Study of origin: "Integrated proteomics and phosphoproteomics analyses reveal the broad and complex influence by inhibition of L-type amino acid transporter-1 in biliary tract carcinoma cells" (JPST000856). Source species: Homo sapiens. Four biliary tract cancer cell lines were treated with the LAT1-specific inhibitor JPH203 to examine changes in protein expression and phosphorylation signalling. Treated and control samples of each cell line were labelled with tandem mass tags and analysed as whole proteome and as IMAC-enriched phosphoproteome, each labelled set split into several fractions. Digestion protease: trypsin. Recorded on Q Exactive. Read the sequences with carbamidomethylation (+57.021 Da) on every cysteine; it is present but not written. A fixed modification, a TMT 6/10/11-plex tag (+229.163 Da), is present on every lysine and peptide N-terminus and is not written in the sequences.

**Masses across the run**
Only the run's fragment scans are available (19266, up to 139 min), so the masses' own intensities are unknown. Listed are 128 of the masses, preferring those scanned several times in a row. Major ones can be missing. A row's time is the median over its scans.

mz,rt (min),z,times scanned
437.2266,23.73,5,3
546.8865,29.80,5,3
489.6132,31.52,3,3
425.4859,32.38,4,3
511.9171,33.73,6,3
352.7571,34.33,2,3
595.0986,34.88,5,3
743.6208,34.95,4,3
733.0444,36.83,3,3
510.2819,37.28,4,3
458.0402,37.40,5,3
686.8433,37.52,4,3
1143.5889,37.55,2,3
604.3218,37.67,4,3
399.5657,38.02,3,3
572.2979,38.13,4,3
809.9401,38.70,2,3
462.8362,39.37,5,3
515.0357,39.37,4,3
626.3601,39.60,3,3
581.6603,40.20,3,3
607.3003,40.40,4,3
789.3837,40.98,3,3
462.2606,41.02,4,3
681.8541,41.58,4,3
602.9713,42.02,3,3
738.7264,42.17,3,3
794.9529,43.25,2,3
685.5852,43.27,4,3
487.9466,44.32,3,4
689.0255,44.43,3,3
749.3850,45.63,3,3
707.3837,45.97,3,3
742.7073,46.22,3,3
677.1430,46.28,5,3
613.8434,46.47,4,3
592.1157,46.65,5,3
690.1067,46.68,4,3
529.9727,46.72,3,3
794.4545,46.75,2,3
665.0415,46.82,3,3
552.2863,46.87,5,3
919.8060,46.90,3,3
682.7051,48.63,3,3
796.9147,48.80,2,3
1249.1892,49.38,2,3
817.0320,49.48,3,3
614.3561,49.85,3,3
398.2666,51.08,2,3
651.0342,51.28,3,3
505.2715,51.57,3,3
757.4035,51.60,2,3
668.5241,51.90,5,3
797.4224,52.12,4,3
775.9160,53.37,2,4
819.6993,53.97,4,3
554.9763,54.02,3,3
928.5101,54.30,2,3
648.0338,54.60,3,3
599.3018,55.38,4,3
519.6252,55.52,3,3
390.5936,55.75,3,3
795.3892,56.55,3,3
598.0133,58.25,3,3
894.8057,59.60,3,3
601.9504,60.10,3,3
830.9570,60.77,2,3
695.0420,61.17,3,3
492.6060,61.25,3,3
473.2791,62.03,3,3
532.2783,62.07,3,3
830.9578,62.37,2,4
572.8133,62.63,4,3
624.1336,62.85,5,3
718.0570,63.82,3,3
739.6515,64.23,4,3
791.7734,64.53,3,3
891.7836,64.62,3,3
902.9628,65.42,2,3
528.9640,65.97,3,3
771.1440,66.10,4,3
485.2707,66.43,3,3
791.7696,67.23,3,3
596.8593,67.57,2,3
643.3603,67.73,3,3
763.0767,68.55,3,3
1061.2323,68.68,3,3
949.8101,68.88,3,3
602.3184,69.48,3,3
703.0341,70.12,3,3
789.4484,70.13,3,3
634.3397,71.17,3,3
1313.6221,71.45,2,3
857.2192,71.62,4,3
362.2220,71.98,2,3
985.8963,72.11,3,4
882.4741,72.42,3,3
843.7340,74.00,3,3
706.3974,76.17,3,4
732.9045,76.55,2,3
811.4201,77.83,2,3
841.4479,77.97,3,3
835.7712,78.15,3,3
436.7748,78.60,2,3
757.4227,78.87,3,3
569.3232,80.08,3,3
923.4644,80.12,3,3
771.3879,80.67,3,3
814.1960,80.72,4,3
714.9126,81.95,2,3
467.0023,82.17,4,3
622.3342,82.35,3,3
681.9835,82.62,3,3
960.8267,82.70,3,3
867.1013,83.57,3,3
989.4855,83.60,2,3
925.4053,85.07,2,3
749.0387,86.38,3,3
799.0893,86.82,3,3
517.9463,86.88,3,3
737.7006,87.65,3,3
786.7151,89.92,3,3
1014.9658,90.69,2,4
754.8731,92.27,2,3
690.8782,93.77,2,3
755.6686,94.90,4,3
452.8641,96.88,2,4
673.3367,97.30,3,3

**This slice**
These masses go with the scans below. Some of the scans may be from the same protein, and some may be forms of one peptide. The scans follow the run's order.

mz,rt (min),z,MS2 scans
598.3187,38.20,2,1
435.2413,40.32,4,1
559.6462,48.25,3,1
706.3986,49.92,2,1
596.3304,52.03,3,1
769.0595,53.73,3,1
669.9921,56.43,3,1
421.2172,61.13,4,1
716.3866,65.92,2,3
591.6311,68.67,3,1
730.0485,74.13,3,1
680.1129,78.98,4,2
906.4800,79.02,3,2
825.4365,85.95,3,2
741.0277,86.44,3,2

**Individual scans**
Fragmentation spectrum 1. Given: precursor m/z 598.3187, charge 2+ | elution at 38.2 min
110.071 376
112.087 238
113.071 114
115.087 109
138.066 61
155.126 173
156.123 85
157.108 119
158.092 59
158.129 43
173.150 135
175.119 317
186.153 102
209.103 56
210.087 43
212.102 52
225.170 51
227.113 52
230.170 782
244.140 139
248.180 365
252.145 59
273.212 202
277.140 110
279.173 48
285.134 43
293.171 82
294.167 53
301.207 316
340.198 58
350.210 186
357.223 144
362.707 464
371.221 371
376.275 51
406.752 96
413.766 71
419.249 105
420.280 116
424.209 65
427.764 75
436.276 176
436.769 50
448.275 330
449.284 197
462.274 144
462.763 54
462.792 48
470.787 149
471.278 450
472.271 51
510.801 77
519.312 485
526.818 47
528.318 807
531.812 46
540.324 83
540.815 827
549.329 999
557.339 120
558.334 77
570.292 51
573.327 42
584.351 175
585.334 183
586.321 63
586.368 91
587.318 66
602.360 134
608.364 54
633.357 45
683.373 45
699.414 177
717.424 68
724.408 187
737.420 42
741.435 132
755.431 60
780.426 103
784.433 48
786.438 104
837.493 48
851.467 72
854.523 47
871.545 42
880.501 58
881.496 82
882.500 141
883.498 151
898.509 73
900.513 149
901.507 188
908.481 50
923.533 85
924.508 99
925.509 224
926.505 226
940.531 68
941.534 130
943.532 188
Sequence: AFHRLS[+79.9663]R
Reliability: almost certain, 99%
Peak annotations: p-H3PO4^2+ at 549.329; tag ion at 230.170; b4-NH3^2+ at 362.707; immonium H at 110.071; b4^2+ at 371.221; b2 at 448.275; y1 at 175.119; b1 at 301.207; immonium R-NH3 at 112.087; a1 at 273.212; b4-NH3 at 724.408; b3 at 585.334; b6-H3PO4^2+ at 462.274; y3-H3PO4 at 357.223; y2-H3PO4 at 244.140; b4 at 741.435; a3 at 557.339; y1-H2O at 157.108; a2 at 420.280; b5-NH3^2+ at 419.249; b6-H3PO4 at 923.533; b5^2+ at 427.764; y1-NH3 at 158.092; b5-NH3 at 837.493; b5 at 854.523

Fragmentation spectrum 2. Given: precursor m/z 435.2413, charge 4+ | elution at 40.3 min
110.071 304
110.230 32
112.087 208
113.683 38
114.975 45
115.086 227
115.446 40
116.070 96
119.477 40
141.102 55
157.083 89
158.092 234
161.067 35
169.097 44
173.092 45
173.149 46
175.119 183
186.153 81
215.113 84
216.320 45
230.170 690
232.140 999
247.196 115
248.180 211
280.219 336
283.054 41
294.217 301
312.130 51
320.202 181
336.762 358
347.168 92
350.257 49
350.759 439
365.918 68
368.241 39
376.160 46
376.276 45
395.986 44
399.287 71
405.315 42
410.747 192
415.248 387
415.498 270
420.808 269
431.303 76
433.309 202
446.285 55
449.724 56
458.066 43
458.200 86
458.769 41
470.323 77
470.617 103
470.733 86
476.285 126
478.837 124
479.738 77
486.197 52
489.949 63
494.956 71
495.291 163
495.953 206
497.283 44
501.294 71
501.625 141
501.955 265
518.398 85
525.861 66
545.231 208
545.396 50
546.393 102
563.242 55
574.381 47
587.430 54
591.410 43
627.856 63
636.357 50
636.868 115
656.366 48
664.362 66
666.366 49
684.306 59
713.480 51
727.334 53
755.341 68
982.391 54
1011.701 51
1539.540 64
Sequence: KLPAARS[+79.9663]EDGR
Reliability: almost certain, 99%
Peak annotations: y2 at 232.140; tag ion at 230.170; b2^2+ at 350.759; b1^2+ at 294.217; y1-NH3 at 158.092; y5-H3PO4 at 545.231; immonium R-NH3 at 112.087; p-H3PO4^4+ at 410.747; y1 at 175.119; y3 at 347.168; y4-H2O at 458.200; y9-H3PO4^2+ at 470.733; y2-NH3 at 215.113; b5^2+ at 470.323; b3^2+ at 399.287; b6^3+ at 365.918; b1 at 587.430

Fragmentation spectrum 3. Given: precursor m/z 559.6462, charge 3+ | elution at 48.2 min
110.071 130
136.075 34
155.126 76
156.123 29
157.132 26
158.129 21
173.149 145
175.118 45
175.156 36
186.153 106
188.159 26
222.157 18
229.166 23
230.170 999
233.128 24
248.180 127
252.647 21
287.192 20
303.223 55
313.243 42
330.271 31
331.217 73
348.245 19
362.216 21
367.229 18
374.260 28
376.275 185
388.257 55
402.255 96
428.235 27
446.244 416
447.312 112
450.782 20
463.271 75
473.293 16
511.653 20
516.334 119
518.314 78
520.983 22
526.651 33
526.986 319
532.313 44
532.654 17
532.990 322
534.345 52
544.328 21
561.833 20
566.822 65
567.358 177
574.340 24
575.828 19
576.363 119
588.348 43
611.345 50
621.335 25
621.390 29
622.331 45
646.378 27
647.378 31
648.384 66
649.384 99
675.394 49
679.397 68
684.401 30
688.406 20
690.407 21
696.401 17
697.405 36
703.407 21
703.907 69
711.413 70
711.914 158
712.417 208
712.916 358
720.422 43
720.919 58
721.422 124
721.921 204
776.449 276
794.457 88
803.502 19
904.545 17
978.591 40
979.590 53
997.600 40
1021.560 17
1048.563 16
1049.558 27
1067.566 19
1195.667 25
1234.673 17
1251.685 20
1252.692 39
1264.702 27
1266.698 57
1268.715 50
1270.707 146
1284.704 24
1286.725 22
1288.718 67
Sequence: TDKPYS[+79.9663]AK
Reliability: almost certain, 99%
Peak annotations: tag ion at 230.170; b2 at 446.244; p-H3PO4^3+ at 526.986; y5-H3PO4 at 776.449; y1 at 376.275; y6-H3PO4^2+ at 567.358; y3-H3PO4 at 516.334; y2 at 447.312; b3^2+ at 402.255; b1 at 331.217; y4-H3PO4 at 679.397; b6-H3PO4^2+ at 566.822; a1 at 303.223; b5^2+ at 532.313; immonium Y at 136.075; b2-H2O at 428.235; b4^2+ at 450.782; b3 at 803.502

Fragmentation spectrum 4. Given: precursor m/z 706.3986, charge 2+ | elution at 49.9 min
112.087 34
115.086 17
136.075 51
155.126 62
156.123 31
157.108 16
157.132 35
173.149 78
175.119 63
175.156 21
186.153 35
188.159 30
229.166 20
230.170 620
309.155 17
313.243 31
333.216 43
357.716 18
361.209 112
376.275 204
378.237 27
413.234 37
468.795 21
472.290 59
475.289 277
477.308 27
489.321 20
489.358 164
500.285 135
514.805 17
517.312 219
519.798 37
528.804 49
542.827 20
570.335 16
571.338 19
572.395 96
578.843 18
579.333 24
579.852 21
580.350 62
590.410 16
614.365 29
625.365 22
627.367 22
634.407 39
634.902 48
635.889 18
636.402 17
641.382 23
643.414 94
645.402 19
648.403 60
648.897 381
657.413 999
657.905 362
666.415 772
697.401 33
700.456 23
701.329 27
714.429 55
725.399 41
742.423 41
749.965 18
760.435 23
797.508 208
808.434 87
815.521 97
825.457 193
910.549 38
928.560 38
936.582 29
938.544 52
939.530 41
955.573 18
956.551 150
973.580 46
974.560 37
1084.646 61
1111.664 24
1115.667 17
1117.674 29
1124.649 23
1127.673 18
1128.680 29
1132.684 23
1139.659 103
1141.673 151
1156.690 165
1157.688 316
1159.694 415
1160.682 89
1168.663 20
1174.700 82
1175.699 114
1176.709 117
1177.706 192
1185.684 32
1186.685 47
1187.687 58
Sequence: MRPQT[+79.9663]LK
Reliability: almost certain, 99%
Peak annotations: p-H3PO4^2+ at 657.413; tag ion at 230.170; b2 at 517.312; y5-H3PO4 at 797.508; y1 at 376.275; b5-H3PO4 at 825.457; y2 at 489.358; b2-NH3 at 500.285; b1 at 361.209; y3-H3PO4 at 572.395; a4 at 714.429; b6-H3PO4 at 938.544; a1 at 333.216; b4-NH3 at 725.399; b4 at 742.423; b5-H3PO4^2+ at 413.234; immonium R-NH3 at 112.087; b3 at 614.365; y6-H3PO4^2+ at 477.308; y4-H3PO4 at 700.456; a2 at 489.321

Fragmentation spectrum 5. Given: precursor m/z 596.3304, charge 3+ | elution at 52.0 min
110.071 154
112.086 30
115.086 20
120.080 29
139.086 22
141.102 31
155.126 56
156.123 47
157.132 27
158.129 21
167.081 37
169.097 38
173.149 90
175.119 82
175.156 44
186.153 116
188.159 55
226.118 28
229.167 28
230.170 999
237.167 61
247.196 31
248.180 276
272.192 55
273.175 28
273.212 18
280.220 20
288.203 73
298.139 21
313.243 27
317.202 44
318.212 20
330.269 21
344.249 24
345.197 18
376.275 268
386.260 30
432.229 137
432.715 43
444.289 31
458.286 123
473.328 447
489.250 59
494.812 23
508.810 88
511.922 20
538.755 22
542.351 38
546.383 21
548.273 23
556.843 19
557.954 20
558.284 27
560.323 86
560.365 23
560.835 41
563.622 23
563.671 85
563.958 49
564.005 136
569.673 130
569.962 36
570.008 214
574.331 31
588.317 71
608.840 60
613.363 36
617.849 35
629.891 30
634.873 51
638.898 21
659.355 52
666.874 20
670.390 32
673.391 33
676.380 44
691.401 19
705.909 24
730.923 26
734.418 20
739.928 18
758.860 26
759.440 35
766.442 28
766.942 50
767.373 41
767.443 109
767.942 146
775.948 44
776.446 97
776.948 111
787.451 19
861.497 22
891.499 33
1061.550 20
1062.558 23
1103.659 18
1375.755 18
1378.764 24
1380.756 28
Sequence: SDGVAKMS[+79.9663]PK
Reliability: almost certain, 99%
Peak annotations: tag ion at 230.170; y2 at 473.328; y1 at 376.275; b2 at 432.229; p-H3PO4^3+ iso1 at 564.005; b6^2+ at 508.810; a4 at 560.323; p-H3PO4^3+ at 563.671; b4 at 588.317; y2^2+ at 237.167; b8-H3PO4^2+ at 608.840; b3 at 489.250; b5 at 659.355; b1 at 317.202; y3-H3PO4 at 542.351; y4-H3PO4 at 673.391; b7^2+ at 574.331

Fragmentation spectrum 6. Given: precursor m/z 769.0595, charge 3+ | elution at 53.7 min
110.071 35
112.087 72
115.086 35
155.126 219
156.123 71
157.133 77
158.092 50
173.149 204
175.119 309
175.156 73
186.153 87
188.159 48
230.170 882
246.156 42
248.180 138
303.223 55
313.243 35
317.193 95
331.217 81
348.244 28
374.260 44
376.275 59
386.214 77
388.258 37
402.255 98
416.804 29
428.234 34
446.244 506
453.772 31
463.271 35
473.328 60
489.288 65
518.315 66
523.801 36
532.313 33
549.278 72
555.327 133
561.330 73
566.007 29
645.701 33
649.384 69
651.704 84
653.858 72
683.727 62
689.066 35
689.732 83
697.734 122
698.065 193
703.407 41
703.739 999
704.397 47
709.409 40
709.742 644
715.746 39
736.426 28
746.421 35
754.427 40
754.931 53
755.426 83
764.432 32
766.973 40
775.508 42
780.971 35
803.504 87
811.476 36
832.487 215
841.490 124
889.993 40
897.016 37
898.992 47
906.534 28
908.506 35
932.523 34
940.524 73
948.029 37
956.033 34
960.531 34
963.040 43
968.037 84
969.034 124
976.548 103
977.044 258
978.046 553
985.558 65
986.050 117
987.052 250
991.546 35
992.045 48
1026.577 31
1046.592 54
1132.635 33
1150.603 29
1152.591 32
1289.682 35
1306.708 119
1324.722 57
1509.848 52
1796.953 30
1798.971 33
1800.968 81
Compared with scan 3, this peptide measures about 628.24 Da heavier. Shared peaks include that scan's b1, b2, b3, b3^2+ and b5^2+.
Sequence: TDKPYS[+79.9663]AKYS[+79.9663]AAR
Reliability: almost certain, 99%
Peak annotations: tag ion at 230.170; b2 at 446.244; y1 at 175.119; b3^2+ at 402.255; y3 at 317.193; b3 at 803.504; b1 at 331.217; y4-H3PO4 at 386.214; y5-H3PO4 at 549.278; immonium R-NH3 at 112.087; y7-H3PO4^2+ at 489.288; a1 at 303.223; b5-NH3 at 1046.592; y1-NH3 at 158.092; a3 at 775.508; y2 at 246.156; b5-NH3^2+ at 523.801; b8-H3PO4^2+ at 780.971; b2-H2O at 428.234; b5^2+ at 532.313; b6-H3PO4 at 1132.635; y6-H3PO4^2+ at 453.772; y6-H3PO4 at 906.534

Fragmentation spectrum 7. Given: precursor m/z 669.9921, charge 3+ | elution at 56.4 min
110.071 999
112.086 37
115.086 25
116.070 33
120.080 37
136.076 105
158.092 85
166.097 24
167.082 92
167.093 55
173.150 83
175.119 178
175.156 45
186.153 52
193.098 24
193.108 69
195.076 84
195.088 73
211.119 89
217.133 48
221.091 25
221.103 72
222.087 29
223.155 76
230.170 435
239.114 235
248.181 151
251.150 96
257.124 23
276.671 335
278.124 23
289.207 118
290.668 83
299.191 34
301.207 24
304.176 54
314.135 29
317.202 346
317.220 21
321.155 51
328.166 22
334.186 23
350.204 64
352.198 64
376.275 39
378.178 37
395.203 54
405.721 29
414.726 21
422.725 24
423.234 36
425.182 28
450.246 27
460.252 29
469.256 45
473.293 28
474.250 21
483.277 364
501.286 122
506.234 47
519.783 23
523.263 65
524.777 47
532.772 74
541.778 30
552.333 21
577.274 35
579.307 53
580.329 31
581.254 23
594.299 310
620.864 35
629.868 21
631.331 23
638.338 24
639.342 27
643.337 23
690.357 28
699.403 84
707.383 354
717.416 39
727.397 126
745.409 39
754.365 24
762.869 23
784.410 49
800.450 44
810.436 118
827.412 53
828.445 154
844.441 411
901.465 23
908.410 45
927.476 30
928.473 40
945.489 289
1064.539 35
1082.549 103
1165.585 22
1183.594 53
Sequence: SPS[+79.9663]PFTHTHLAQGYR
Reliability: highly likely, 95%
Peak annotations: immonium H at 110.071; tag ion at 230.170; y7 at 844.441; b3-H3PO4 at 483.277; y6 at 707.383; b1 at 317.202; y5 at 594.299; y8 at 945.489; TH internal at 239.114; y1 at 175.119; b6-H3PO4 at 828.445; b5-H3PO4 at 727.397; a1 at 289.207; immonium Y at 136.076; y9 at 1082.549; HL internal at 251.150; TH-CO internal at 211.119; y1-NH3 at 158.092; HL-CO internal at 223.155; y9-H2O^2+ at 532.772; TH-H2O internal at 221.103; y4 at 523.263; THL internal at 352.198; y3 at 395.203; y7-NH3 at 827.412; y10 at 1183.594; y2-NH3 at 321.155; y4-NH3 at 506.234; b6-H2O at 908.410; immonium R-NH3 at 112.086; immonium F at 120.080; y3-NH3 at 378.178; THLA internal at 423.234; y9-H2O at 1064.539; y5-NH3 at 577.274; b4-H3PO4 at 580.329; y9^2+ at 541.778; y8-H2O at 927.476; y6-NH3 at 690.357; HLAQ internal at 450.246; GY internal at 221.091; y7^2+ at 422.725; GY-CO internal at 193.098; AQG internal at 257.124; THL-H2O internal at 334.186; b3 at 581.254; y10-H2O at 1165.585

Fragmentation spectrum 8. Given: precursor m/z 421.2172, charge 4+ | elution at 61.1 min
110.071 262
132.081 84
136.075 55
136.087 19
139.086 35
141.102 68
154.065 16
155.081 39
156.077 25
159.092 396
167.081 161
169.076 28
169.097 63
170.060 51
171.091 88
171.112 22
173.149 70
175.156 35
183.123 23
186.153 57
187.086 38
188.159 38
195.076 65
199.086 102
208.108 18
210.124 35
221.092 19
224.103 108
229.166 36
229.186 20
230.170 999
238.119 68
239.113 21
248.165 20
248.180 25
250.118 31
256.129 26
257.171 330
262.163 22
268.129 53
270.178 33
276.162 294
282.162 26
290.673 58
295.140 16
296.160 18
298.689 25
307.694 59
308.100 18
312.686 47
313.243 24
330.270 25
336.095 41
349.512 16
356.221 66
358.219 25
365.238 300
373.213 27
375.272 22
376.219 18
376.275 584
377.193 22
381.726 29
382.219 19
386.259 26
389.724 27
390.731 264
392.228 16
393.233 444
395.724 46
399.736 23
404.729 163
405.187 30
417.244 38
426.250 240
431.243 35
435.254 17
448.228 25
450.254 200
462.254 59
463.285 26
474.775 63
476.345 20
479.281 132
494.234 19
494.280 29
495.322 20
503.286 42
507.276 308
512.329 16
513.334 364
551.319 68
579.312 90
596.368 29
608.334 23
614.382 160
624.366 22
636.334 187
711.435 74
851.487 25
Sequence: YWGPAS[+79.9663]PTHK
Reliability: almost certain, 99%
Peak annotations: tag ion at 230.170; y1 at 376.275; b1 at 393.233; immonium W at 159.092; y2 at 513.334; y2^2+ at 257.171; a1 at 365.238; y5-H3PO4^2+ at 390.731; immonium H at 110.071; y6-H3PO4^2+ at 426.250; b3 at 636.334; y3 at 614.382; b2 at 579.312; y4 at 711.435; a2 at 551.319; PA-CO internal at 141.102; y4^2+ at 356.221; y7-H3PO4^2+ at 474.775; PA internal at 169.097; y3^2+ at 307.694; immonium Y at 136.075; y8-H3PO4^2+ at 503.286; PAS[+79.9663] internal at 336.095; GP internal at 155.081; y3-H2O at 596.368; y3-H2O^2+ at 298.689; y6-H3PO4 at 851.487; a3 at 608.334; TH internal at 239.113; y2-H2O at 495.322; y7^3+ at 349.512

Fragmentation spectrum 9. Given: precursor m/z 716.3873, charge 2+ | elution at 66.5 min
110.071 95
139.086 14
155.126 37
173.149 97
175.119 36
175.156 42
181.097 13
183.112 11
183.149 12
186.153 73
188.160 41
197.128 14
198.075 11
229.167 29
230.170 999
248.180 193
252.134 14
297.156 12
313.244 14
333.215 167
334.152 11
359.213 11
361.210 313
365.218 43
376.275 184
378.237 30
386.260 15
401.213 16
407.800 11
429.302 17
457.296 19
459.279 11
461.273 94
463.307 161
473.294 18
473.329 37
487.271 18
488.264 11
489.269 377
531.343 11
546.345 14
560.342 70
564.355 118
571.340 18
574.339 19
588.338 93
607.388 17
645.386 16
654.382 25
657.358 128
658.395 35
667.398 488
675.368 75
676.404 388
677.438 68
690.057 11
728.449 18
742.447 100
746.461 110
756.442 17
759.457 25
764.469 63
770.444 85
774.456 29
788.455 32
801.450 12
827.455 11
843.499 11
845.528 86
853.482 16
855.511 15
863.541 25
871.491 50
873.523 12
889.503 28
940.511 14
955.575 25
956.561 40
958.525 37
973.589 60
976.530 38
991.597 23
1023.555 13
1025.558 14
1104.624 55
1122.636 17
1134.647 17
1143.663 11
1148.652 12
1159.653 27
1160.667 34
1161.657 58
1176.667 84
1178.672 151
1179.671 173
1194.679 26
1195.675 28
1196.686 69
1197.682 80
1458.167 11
Sequence: MAAAT[+79.9663]LTSK
Reliability: highly likely, 95%
Peak annotations: tag ion at 230.170; p-H3PO4^2+ at 667.398; b1 at 361.210; y1 at 376.275; a1 at 333.215; y2 at 463.307; b5-H3PO4 at 657.358; y3 at 564.355; b6-H3PO4 at 770.444; y4 at 677.438; y8-H3PO4 at 973.589; b7-H3PO4 at 871.491; b8-H3PO4 at 958.525; y3-H2O at 546.345

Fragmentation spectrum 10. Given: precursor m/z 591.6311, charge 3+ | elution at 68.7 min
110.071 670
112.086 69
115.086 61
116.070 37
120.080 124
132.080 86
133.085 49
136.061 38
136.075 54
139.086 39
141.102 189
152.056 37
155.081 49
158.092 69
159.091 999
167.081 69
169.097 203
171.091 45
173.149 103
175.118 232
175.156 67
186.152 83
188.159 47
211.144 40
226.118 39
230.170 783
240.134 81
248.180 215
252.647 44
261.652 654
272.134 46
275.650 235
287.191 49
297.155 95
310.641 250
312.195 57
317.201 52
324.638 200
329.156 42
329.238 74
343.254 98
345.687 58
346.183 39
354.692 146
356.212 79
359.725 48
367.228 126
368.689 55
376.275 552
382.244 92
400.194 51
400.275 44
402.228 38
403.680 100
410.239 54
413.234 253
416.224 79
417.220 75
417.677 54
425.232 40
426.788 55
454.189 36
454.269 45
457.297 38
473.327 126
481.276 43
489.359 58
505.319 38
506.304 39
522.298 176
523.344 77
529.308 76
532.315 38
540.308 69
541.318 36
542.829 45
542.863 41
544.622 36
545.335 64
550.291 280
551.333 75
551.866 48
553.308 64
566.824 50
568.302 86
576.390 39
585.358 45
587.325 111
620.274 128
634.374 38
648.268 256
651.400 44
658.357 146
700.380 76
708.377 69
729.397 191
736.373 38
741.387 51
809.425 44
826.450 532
Sequence: GS[+79.9663]GHWLPAAGLAGNR
Reliability: almost certain, 99%
Peak annotations: immonium W at 159.091; tag ion at 230.170; immonium H at 110.071; y9 at 826.450; b4-H3PO4 at 550.291; b4 at 648.268; b3-H3PO4 at 413.234; b4-H3PO4^2+ at 275.650; y1 at 175.118; PA internal at 169.097; b4^2+ at 324.638; y8 at 729.397; PA-CO internal at 141.102; y7 at 658.357; a4 at 620.274; y6 at 587.325; PAAG internal at 297.155; PAA internal at 240.134; b2-H3PO4 at 356.212; y4 at 417.220; y1-NH3 at 158.092; immonium R-NH3 at 112.086; b5-H3PO4^2+ at 368.689; PAAGL internal at 410.239; b5^2+ at 417.677; y4-NH3 at 400.194; b1 at 287.191; y2-NH3 at 272.134; y9-NH3 at 809.425; PAAGLA internal at 481.276; y3-NH3 at 329.156; LP internal at 211.144; b6-H3PO4^2+ at 425.232; y3 at 346.183; b5-H3PO4 at 736.373; b2 at 454.189

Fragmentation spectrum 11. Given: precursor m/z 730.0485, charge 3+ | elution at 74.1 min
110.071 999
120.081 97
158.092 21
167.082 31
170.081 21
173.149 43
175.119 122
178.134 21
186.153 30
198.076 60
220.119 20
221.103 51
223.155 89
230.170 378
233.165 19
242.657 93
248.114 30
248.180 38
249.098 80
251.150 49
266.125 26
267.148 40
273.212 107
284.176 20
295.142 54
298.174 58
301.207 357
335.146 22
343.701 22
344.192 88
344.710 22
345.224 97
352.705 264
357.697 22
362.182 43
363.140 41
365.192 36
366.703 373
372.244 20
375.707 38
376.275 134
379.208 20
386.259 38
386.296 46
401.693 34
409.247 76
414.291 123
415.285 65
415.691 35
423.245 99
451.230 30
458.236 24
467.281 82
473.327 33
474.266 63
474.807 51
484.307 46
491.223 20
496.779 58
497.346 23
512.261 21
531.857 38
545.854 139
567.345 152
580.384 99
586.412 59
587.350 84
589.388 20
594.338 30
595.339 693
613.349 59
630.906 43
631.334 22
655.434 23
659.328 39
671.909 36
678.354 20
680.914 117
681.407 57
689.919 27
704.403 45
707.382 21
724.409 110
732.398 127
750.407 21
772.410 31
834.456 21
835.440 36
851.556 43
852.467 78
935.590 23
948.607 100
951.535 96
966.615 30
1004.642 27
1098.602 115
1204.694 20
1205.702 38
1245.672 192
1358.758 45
Sequence: APS[+79.9663]QHIFFVQHIEAVR
Reliability: almost certain, 99%
Peak annotations: immonium H at 110.071; b4-H3PO4 at 595.339; tag ion at 230.170; b5-H3PO4^2+ at 366.703; b1 at 301.207; y10 at 1245.672; b5-H3PO4 at 732.398; y1 at 175.119; y9 at 1098.602; y6 at 724.409; a1 at 273.212; b6-H3PO4^2+ at 423.245; immonium F at 120.081; y3 at 345.224; y8 at 951.535; HI-CO internal at 223.155; y5 at 587.350; b3-H3PO4 at 467.281; y7 at 852.467; y4 at 474.266; b7-H3PO4^2+ at 496.779; FF internal at 295.142; HI internal at 251.150; y11 at 1358.758; FF-CO internal at 267.148; y7-NH3 at 835.440; VQH internal at 365.192; b5^2+ at 415.691; HIEA internal at 451.230; QH internal at 266.125; y6-NH3 at 707.382; y7-H2O at 834.456; FVQH internal at 512.261; y1-NH3 at 158.092; QHI internal at 379.208

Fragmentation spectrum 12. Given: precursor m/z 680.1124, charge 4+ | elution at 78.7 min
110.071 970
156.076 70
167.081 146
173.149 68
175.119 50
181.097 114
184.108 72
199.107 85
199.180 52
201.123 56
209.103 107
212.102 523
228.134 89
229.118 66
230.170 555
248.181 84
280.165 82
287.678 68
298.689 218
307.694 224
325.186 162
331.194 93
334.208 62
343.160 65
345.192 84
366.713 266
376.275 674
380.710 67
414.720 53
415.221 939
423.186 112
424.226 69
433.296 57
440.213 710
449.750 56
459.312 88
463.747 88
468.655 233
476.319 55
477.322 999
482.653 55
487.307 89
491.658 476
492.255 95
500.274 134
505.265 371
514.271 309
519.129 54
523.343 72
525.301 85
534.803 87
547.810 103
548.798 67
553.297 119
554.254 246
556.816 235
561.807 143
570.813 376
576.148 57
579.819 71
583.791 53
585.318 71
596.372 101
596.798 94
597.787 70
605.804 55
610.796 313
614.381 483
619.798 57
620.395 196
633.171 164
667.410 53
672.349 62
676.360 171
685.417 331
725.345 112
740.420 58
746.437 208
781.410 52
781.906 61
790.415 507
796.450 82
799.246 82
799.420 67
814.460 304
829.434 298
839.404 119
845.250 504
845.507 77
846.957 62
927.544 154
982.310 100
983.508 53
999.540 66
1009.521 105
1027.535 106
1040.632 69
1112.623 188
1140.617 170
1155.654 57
Sequence: SRESAS[+79.9663]PTIPNLDLLEAHTK
Reliability: almost certain, 99%
Peak annotations: y2 at 477.322; immonium H at 110.071; b6-H3PO4^2+ at 415.221; PNLD internal at 440.213; y1 at 376.275; tag ion at 230.170; PN internal at 212.102; b13-H3PO4^2+ at 790.415; y3 at 614.381; b9-H3PO4^2+ at 570.813; y4 at 685.417; b9-H2O^2+ at 610.796; b8-H3PO4^2+ at 514.271; y5 at 814.460; b6-H3PO4 at 829.434; b8-H2O^2+ at 554.254; y3^2+ at 307.694; y3-H2O^2+ at 298.689; b11-H3PO4^2+ at 676.360; b9-H3PO4 at 1140.617; IPN internal at 325.186; y6 at 927.544; PNLDL internal at 553.297; b13^2+ at 839.404; PT-H2O internal at 181.097; b11^2+ at 725.345; AH internal at 209.103; b8-H3PO4 at 1027.535; y3-H2O at 596.372; NL internal at 228.134; y2-H2O at 459.312; b7-H3PO4^2+ at 463.747; PT internal at 199.107; b4^2+ at 345.192; y5-H2O at 796.450; PN-CO internal at 184.108; b3-NH3 at 585.318; y7 at 1040.632; b5^2+ at 380.710; LD internal at 229.118; NLD internal at 343.160; y4-H2O^2+ at 334.208; b14-H3PO4^2+ at 846.957; b4-NH3 at 672.349; y11^2+ at 740.420; y8 at 1155.654; b9^2+ at 619.798; LD-CO internal at 201.123; y4-H2O at 667.410

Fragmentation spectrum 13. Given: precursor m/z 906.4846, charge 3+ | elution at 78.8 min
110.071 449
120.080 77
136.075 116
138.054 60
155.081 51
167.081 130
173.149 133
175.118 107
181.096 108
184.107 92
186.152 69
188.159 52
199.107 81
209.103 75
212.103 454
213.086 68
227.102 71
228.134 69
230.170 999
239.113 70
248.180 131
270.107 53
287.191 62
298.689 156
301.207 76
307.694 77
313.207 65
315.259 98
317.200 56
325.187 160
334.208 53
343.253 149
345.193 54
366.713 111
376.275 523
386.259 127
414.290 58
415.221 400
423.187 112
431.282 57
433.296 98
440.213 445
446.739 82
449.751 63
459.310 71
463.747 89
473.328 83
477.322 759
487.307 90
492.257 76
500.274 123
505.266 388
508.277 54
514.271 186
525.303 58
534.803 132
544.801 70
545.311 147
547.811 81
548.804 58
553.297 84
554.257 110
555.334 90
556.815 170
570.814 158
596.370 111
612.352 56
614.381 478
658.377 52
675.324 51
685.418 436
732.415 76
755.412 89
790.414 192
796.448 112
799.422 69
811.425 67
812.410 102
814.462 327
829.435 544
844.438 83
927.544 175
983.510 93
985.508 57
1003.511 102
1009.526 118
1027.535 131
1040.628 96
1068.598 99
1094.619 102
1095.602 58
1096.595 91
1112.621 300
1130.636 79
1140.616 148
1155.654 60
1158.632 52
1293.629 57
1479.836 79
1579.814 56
The same neutral mass as scan 12, in a different charge state and at about the same time. Recurring here: that scan's y2, y3, y3^2+, y4, y5, y6, y7 and y8.
Sequence: SRESAS[+79.9663]PTIPNLDLLEAHTK
Reliability: almost certain, 98%
Peak annotations: tag ion at 230.170; y2 at 477.322; b6-H3PO4 at 829.435; y1 at 376.275; y3 at 614.381; PN internal at 212.103; immonium H at 110.071; PNLD internal at 440.213; y4 at 685.418; b6-H3PO4^2+ at 415.221; y5 at 814.462; b13-H3PO4^2+ at 790.414; b8-H3PO4^2+ at 514.271; y6 at 927.544; IPN internal at 325.187; b9-H3PO4^2+ at 570.814; y3-H2O^2+ at 298.689; b9-H3PO4 at 1140.616; b8-H3PO4 at 1027.535; y5-H2O at 796.448; y3-H2O at 596.370; b8-H2O^2+ at 554.257; PT-H2O internal at 181.096; y7 at 1040.628; PN-CO internal at 184.107; b7-H3PO4^2+ at 463.747; PNLDL internal at 553.297; PT internal at 199.107; y11 at 1479.836; y3^2+ at 307.694; AH internal at 209.103; y2-H2O at 459.310; HT internal at 239.113; NL internal at 228.134; y8 at 1155.654; b13-H3PO4 at 1579.814; b1 at 317.200; b4^2+ at 345.193; y4-H2O^2+ at 334.208

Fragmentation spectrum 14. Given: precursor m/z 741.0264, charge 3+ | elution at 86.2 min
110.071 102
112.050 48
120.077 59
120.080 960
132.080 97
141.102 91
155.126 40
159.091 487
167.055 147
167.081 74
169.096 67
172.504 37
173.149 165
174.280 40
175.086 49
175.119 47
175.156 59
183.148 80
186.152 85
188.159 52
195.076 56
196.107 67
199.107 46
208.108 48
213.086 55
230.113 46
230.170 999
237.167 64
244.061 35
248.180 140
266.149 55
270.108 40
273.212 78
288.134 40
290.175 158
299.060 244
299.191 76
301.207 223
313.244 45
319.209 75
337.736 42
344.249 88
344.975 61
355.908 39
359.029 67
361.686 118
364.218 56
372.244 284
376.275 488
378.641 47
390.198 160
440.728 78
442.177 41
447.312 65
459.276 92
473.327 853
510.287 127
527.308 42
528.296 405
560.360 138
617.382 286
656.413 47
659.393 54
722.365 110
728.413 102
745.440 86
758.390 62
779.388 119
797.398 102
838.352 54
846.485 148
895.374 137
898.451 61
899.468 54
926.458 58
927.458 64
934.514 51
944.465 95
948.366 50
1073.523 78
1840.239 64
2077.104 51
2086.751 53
Sequence: AASS[+79.9663]PDGFFWTQGSPK
Reliability: almost certain, 98%
Peak annotations: tag ion at 230.170; immonium F at 120.080; y2 at 473.327; y1 at 376.275; immonium W at 159.091; b4-H3PO4 at 528.296; y4 at 617.382; b2 at 372.244; b1 at 301.207; y6 at 846.485; y3 at 560.360; b7 at 895.374; y5-NH3 at 728.413; b7-H3PO4 at 797.398; b8-H3PO4 at 944.465; b3 at 459.276; a2 at 344.249; y5 at 745.440; a1 at 273.212; y2^2+ at 237.167; y5-H2O^2+ at 364.218; PD internal at 213.086; b6 at 838.352; TQ internal at 230.113; WT internal at 288.134; PDG internal at 270.108

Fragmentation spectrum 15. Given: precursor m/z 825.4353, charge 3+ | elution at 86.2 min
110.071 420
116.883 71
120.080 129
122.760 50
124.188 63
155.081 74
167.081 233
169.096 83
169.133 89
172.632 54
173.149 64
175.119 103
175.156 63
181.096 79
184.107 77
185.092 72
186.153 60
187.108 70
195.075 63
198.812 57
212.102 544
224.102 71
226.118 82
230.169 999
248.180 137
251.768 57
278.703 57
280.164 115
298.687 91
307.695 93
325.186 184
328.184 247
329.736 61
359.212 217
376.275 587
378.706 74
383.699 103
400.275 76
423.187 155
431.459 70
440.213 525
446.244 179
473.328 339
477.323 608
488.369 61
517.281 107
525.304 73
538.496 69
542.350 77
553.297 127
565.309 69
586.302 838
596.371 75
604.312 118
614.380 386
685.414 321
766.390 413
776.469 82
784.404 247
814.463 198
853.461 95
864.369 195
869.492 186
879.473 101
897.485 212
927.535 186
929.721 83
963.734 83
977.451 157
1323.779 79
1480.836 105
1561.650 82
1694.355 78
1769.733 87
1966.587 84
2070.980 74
Relative to scan 12, this peptide measures about 243.14 Da lighter. The peaks in common include that scan's y1, y2, y3, y3^2+, y4 and y5.
Sequence: ESAS[+79.9663]PTIPNLDLLEAHTK
Reliability: highly likely, 85%
Alternative assignments: ESASPT[+79.9663]IPNLDLLEAHTK, less likely, 10%
The doubt is over which residue is modified.
Peak annotations, taking the likeliest candidate: tag ion at 230.169; b4-H3PO4 at 586.302; y2 at 477.323; y1 at 376.275; PNLD internal at 440.213; immonium H at 110.071; y3 at 614.380; y4 at 685.414; b6-H3PO4 at 784.404; b1 at 359.212; b7-H3PO4 at 897.485; y5 at 814.463; b6-H2O at 864.369; IPN internal at 325.186; b2 at 446.244; b7-H2O at 977.451; PNLDL internal at 553.297; b3 at 517.281; y3^2+ at 307.695; y3-H2O^2+ at 298.687; y3-H2O at 596.371

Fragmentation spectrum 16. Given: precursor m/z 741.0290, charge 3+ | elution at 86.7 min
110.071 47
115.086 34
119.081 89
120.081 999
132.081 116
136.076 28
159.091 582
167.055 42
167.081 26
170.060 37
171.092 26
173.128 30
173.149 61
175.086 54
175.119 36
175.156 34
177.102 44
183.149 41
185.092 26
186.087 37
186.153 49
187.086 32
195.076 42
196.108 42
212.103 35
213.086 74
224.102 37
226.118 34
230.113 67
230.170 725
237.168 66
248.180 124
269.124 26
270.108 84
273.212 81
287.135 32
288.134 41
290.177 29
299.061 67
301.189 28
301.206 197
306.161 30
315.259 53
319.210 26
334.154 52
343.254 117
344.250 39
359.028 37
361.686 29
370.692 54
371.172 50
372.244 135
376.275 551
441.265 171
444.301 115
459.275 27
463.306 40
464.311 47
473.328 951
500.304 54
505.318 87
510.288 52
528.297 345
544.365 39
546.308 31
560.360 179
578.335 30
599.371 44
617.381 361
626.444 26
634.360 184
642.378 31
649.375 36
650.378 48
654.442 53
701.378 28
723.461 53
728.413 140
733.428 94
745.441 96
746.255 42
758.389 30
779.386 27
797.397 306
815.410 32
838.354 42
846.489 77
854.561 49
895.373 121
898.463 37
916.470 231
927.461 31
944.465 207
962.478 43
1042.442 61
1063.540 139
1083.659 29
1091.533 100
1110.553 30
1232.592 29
Same precursor as scan 14. Recurring here: scan 14's b7, y1, y2, y2^2+, y3, y4, y5 and y6.
Sequence: AASS[+79.9663]PDGFFWTQGSPK
Reliability: highly likely, 95%
Peak annotations: immonium F at 120.081; y2 at 473.328; tag ion at 230.170; immonium W at 159.091; y1 at 376.275; y4 at 617.381; b4-H3PO4 at 528.297; b7-H3PO4 at 797.397; b8-H3PO4 at 944.465; b1 at 301.206; y3 at 560.360; b3-H2O at 441.265; y5-NH3 at 728.413; b2 at 372.244; b7 at 895.373; b9-H3PO4 at 1091.533; y5 at 745.441; PDG internal at 270.108; a1 at 273.212; y6 at 846.489; PD internal at 213.086; TQ internal at 230.113; y2^2+ at 237.168; b8 at 1042.442; FW internal at 334.154; y4-H2O at 599.371; b6 at 838.354; WT internal at 288.134; a2 at 344.250; QG internal at 186.087; TQ-H2O internal at 212.103; TQG internal at 287.135; FW-CO internal at 306.161; b3 at 459.275; SP-H2O internal at 167.081; SP internal at 185.092; TQG-H2O internal at 269.124

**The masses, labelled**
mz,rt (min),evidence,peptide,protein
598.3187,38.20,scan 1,AFHRLS[+79.9663]R,SIPA1L3
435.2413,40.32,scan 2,KLPAARS[+79.9663]EDGR,PLCD3
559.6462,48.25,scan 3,TDKPYS[+79.9663]AK,CLDN4
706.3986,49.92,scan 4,MRPQT[+79.9663]LK,EPS8L2
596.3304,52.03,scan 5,SDGVAKMS[+79.9663]PK,EPS8L2
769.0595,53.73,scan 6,TDKPYS[+79.9663]AKYS[+79.9663]AAR,CLDN4
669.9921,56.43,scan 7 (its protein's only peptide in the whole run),SPS[+79.9663]PFTHTHLAQGYR,BRCA1 (rests on one peptide)
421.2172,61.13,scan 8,YWGPAS[+79.9663]PTHK,EPS8L2
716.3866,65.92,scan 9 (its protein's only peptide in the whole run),MAAAT[+79.9663]LTSK,UQCR10 (rests on one peptide)
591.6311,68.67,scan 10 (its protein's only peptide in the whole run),GS[+79.9663]GHWLPAAGLAGNR,PRAG1 (rests on one peptide)
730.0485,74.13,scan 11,APS[+79.9663]QHIFFVQHIEAVR,PLCD3
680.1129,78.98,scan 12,SRESAS[+79.9663]PTIPNLDLLEAHTK,PHF2
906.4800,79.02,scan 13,SRESAS[+79.9663]PTIPNLDLLEAHTK,PHF2
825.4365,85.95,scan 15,ESAS[+79.9663]PTIPNLDLLEAHTK (site uncertain),PHF2
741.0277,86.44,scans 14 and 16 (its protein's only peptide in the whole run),AASS[+79.9663]PDGFFWTQGSPK,PRAG1 (rests on one peptide)

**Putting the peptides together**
- Scans 2 and 11: 2 peptides of 1-phosphatidylinositol 4,5-bisphosphate phosphodiesterase delta-3 (PLCD3, Q8N3E9). These scans cover residues 103-118 and 483-493 of its 789 residues.
- Scans 3 and 6: 2 peptides of Claudin-4 (CLDN4, O14493). These scans cover residues 189-201 of its 209 residues.
- Scans 4, 5 and 8: 3 peptides of Epidermal growth factor receptor kinase substrate 8-like protein 2 (EPS8L2, Q9H6S3). These scans cover residues 21-30, 180-186 and 565-574 of its 715 residues.
- Scans 10, 14 and 16: 2 peptides of Inactive tyrosine-protein kinase PRAG1 (PRAG1, Q86YV5). These scans cover residues 824-839 and 888-902 of its 1406 residues.
- Scans 12, 13 and 15: 2 peptides of Lysine-specific demethylase PHF2 (PHF2, O75151). These scans cover residues 534-553 of its 1096 residues.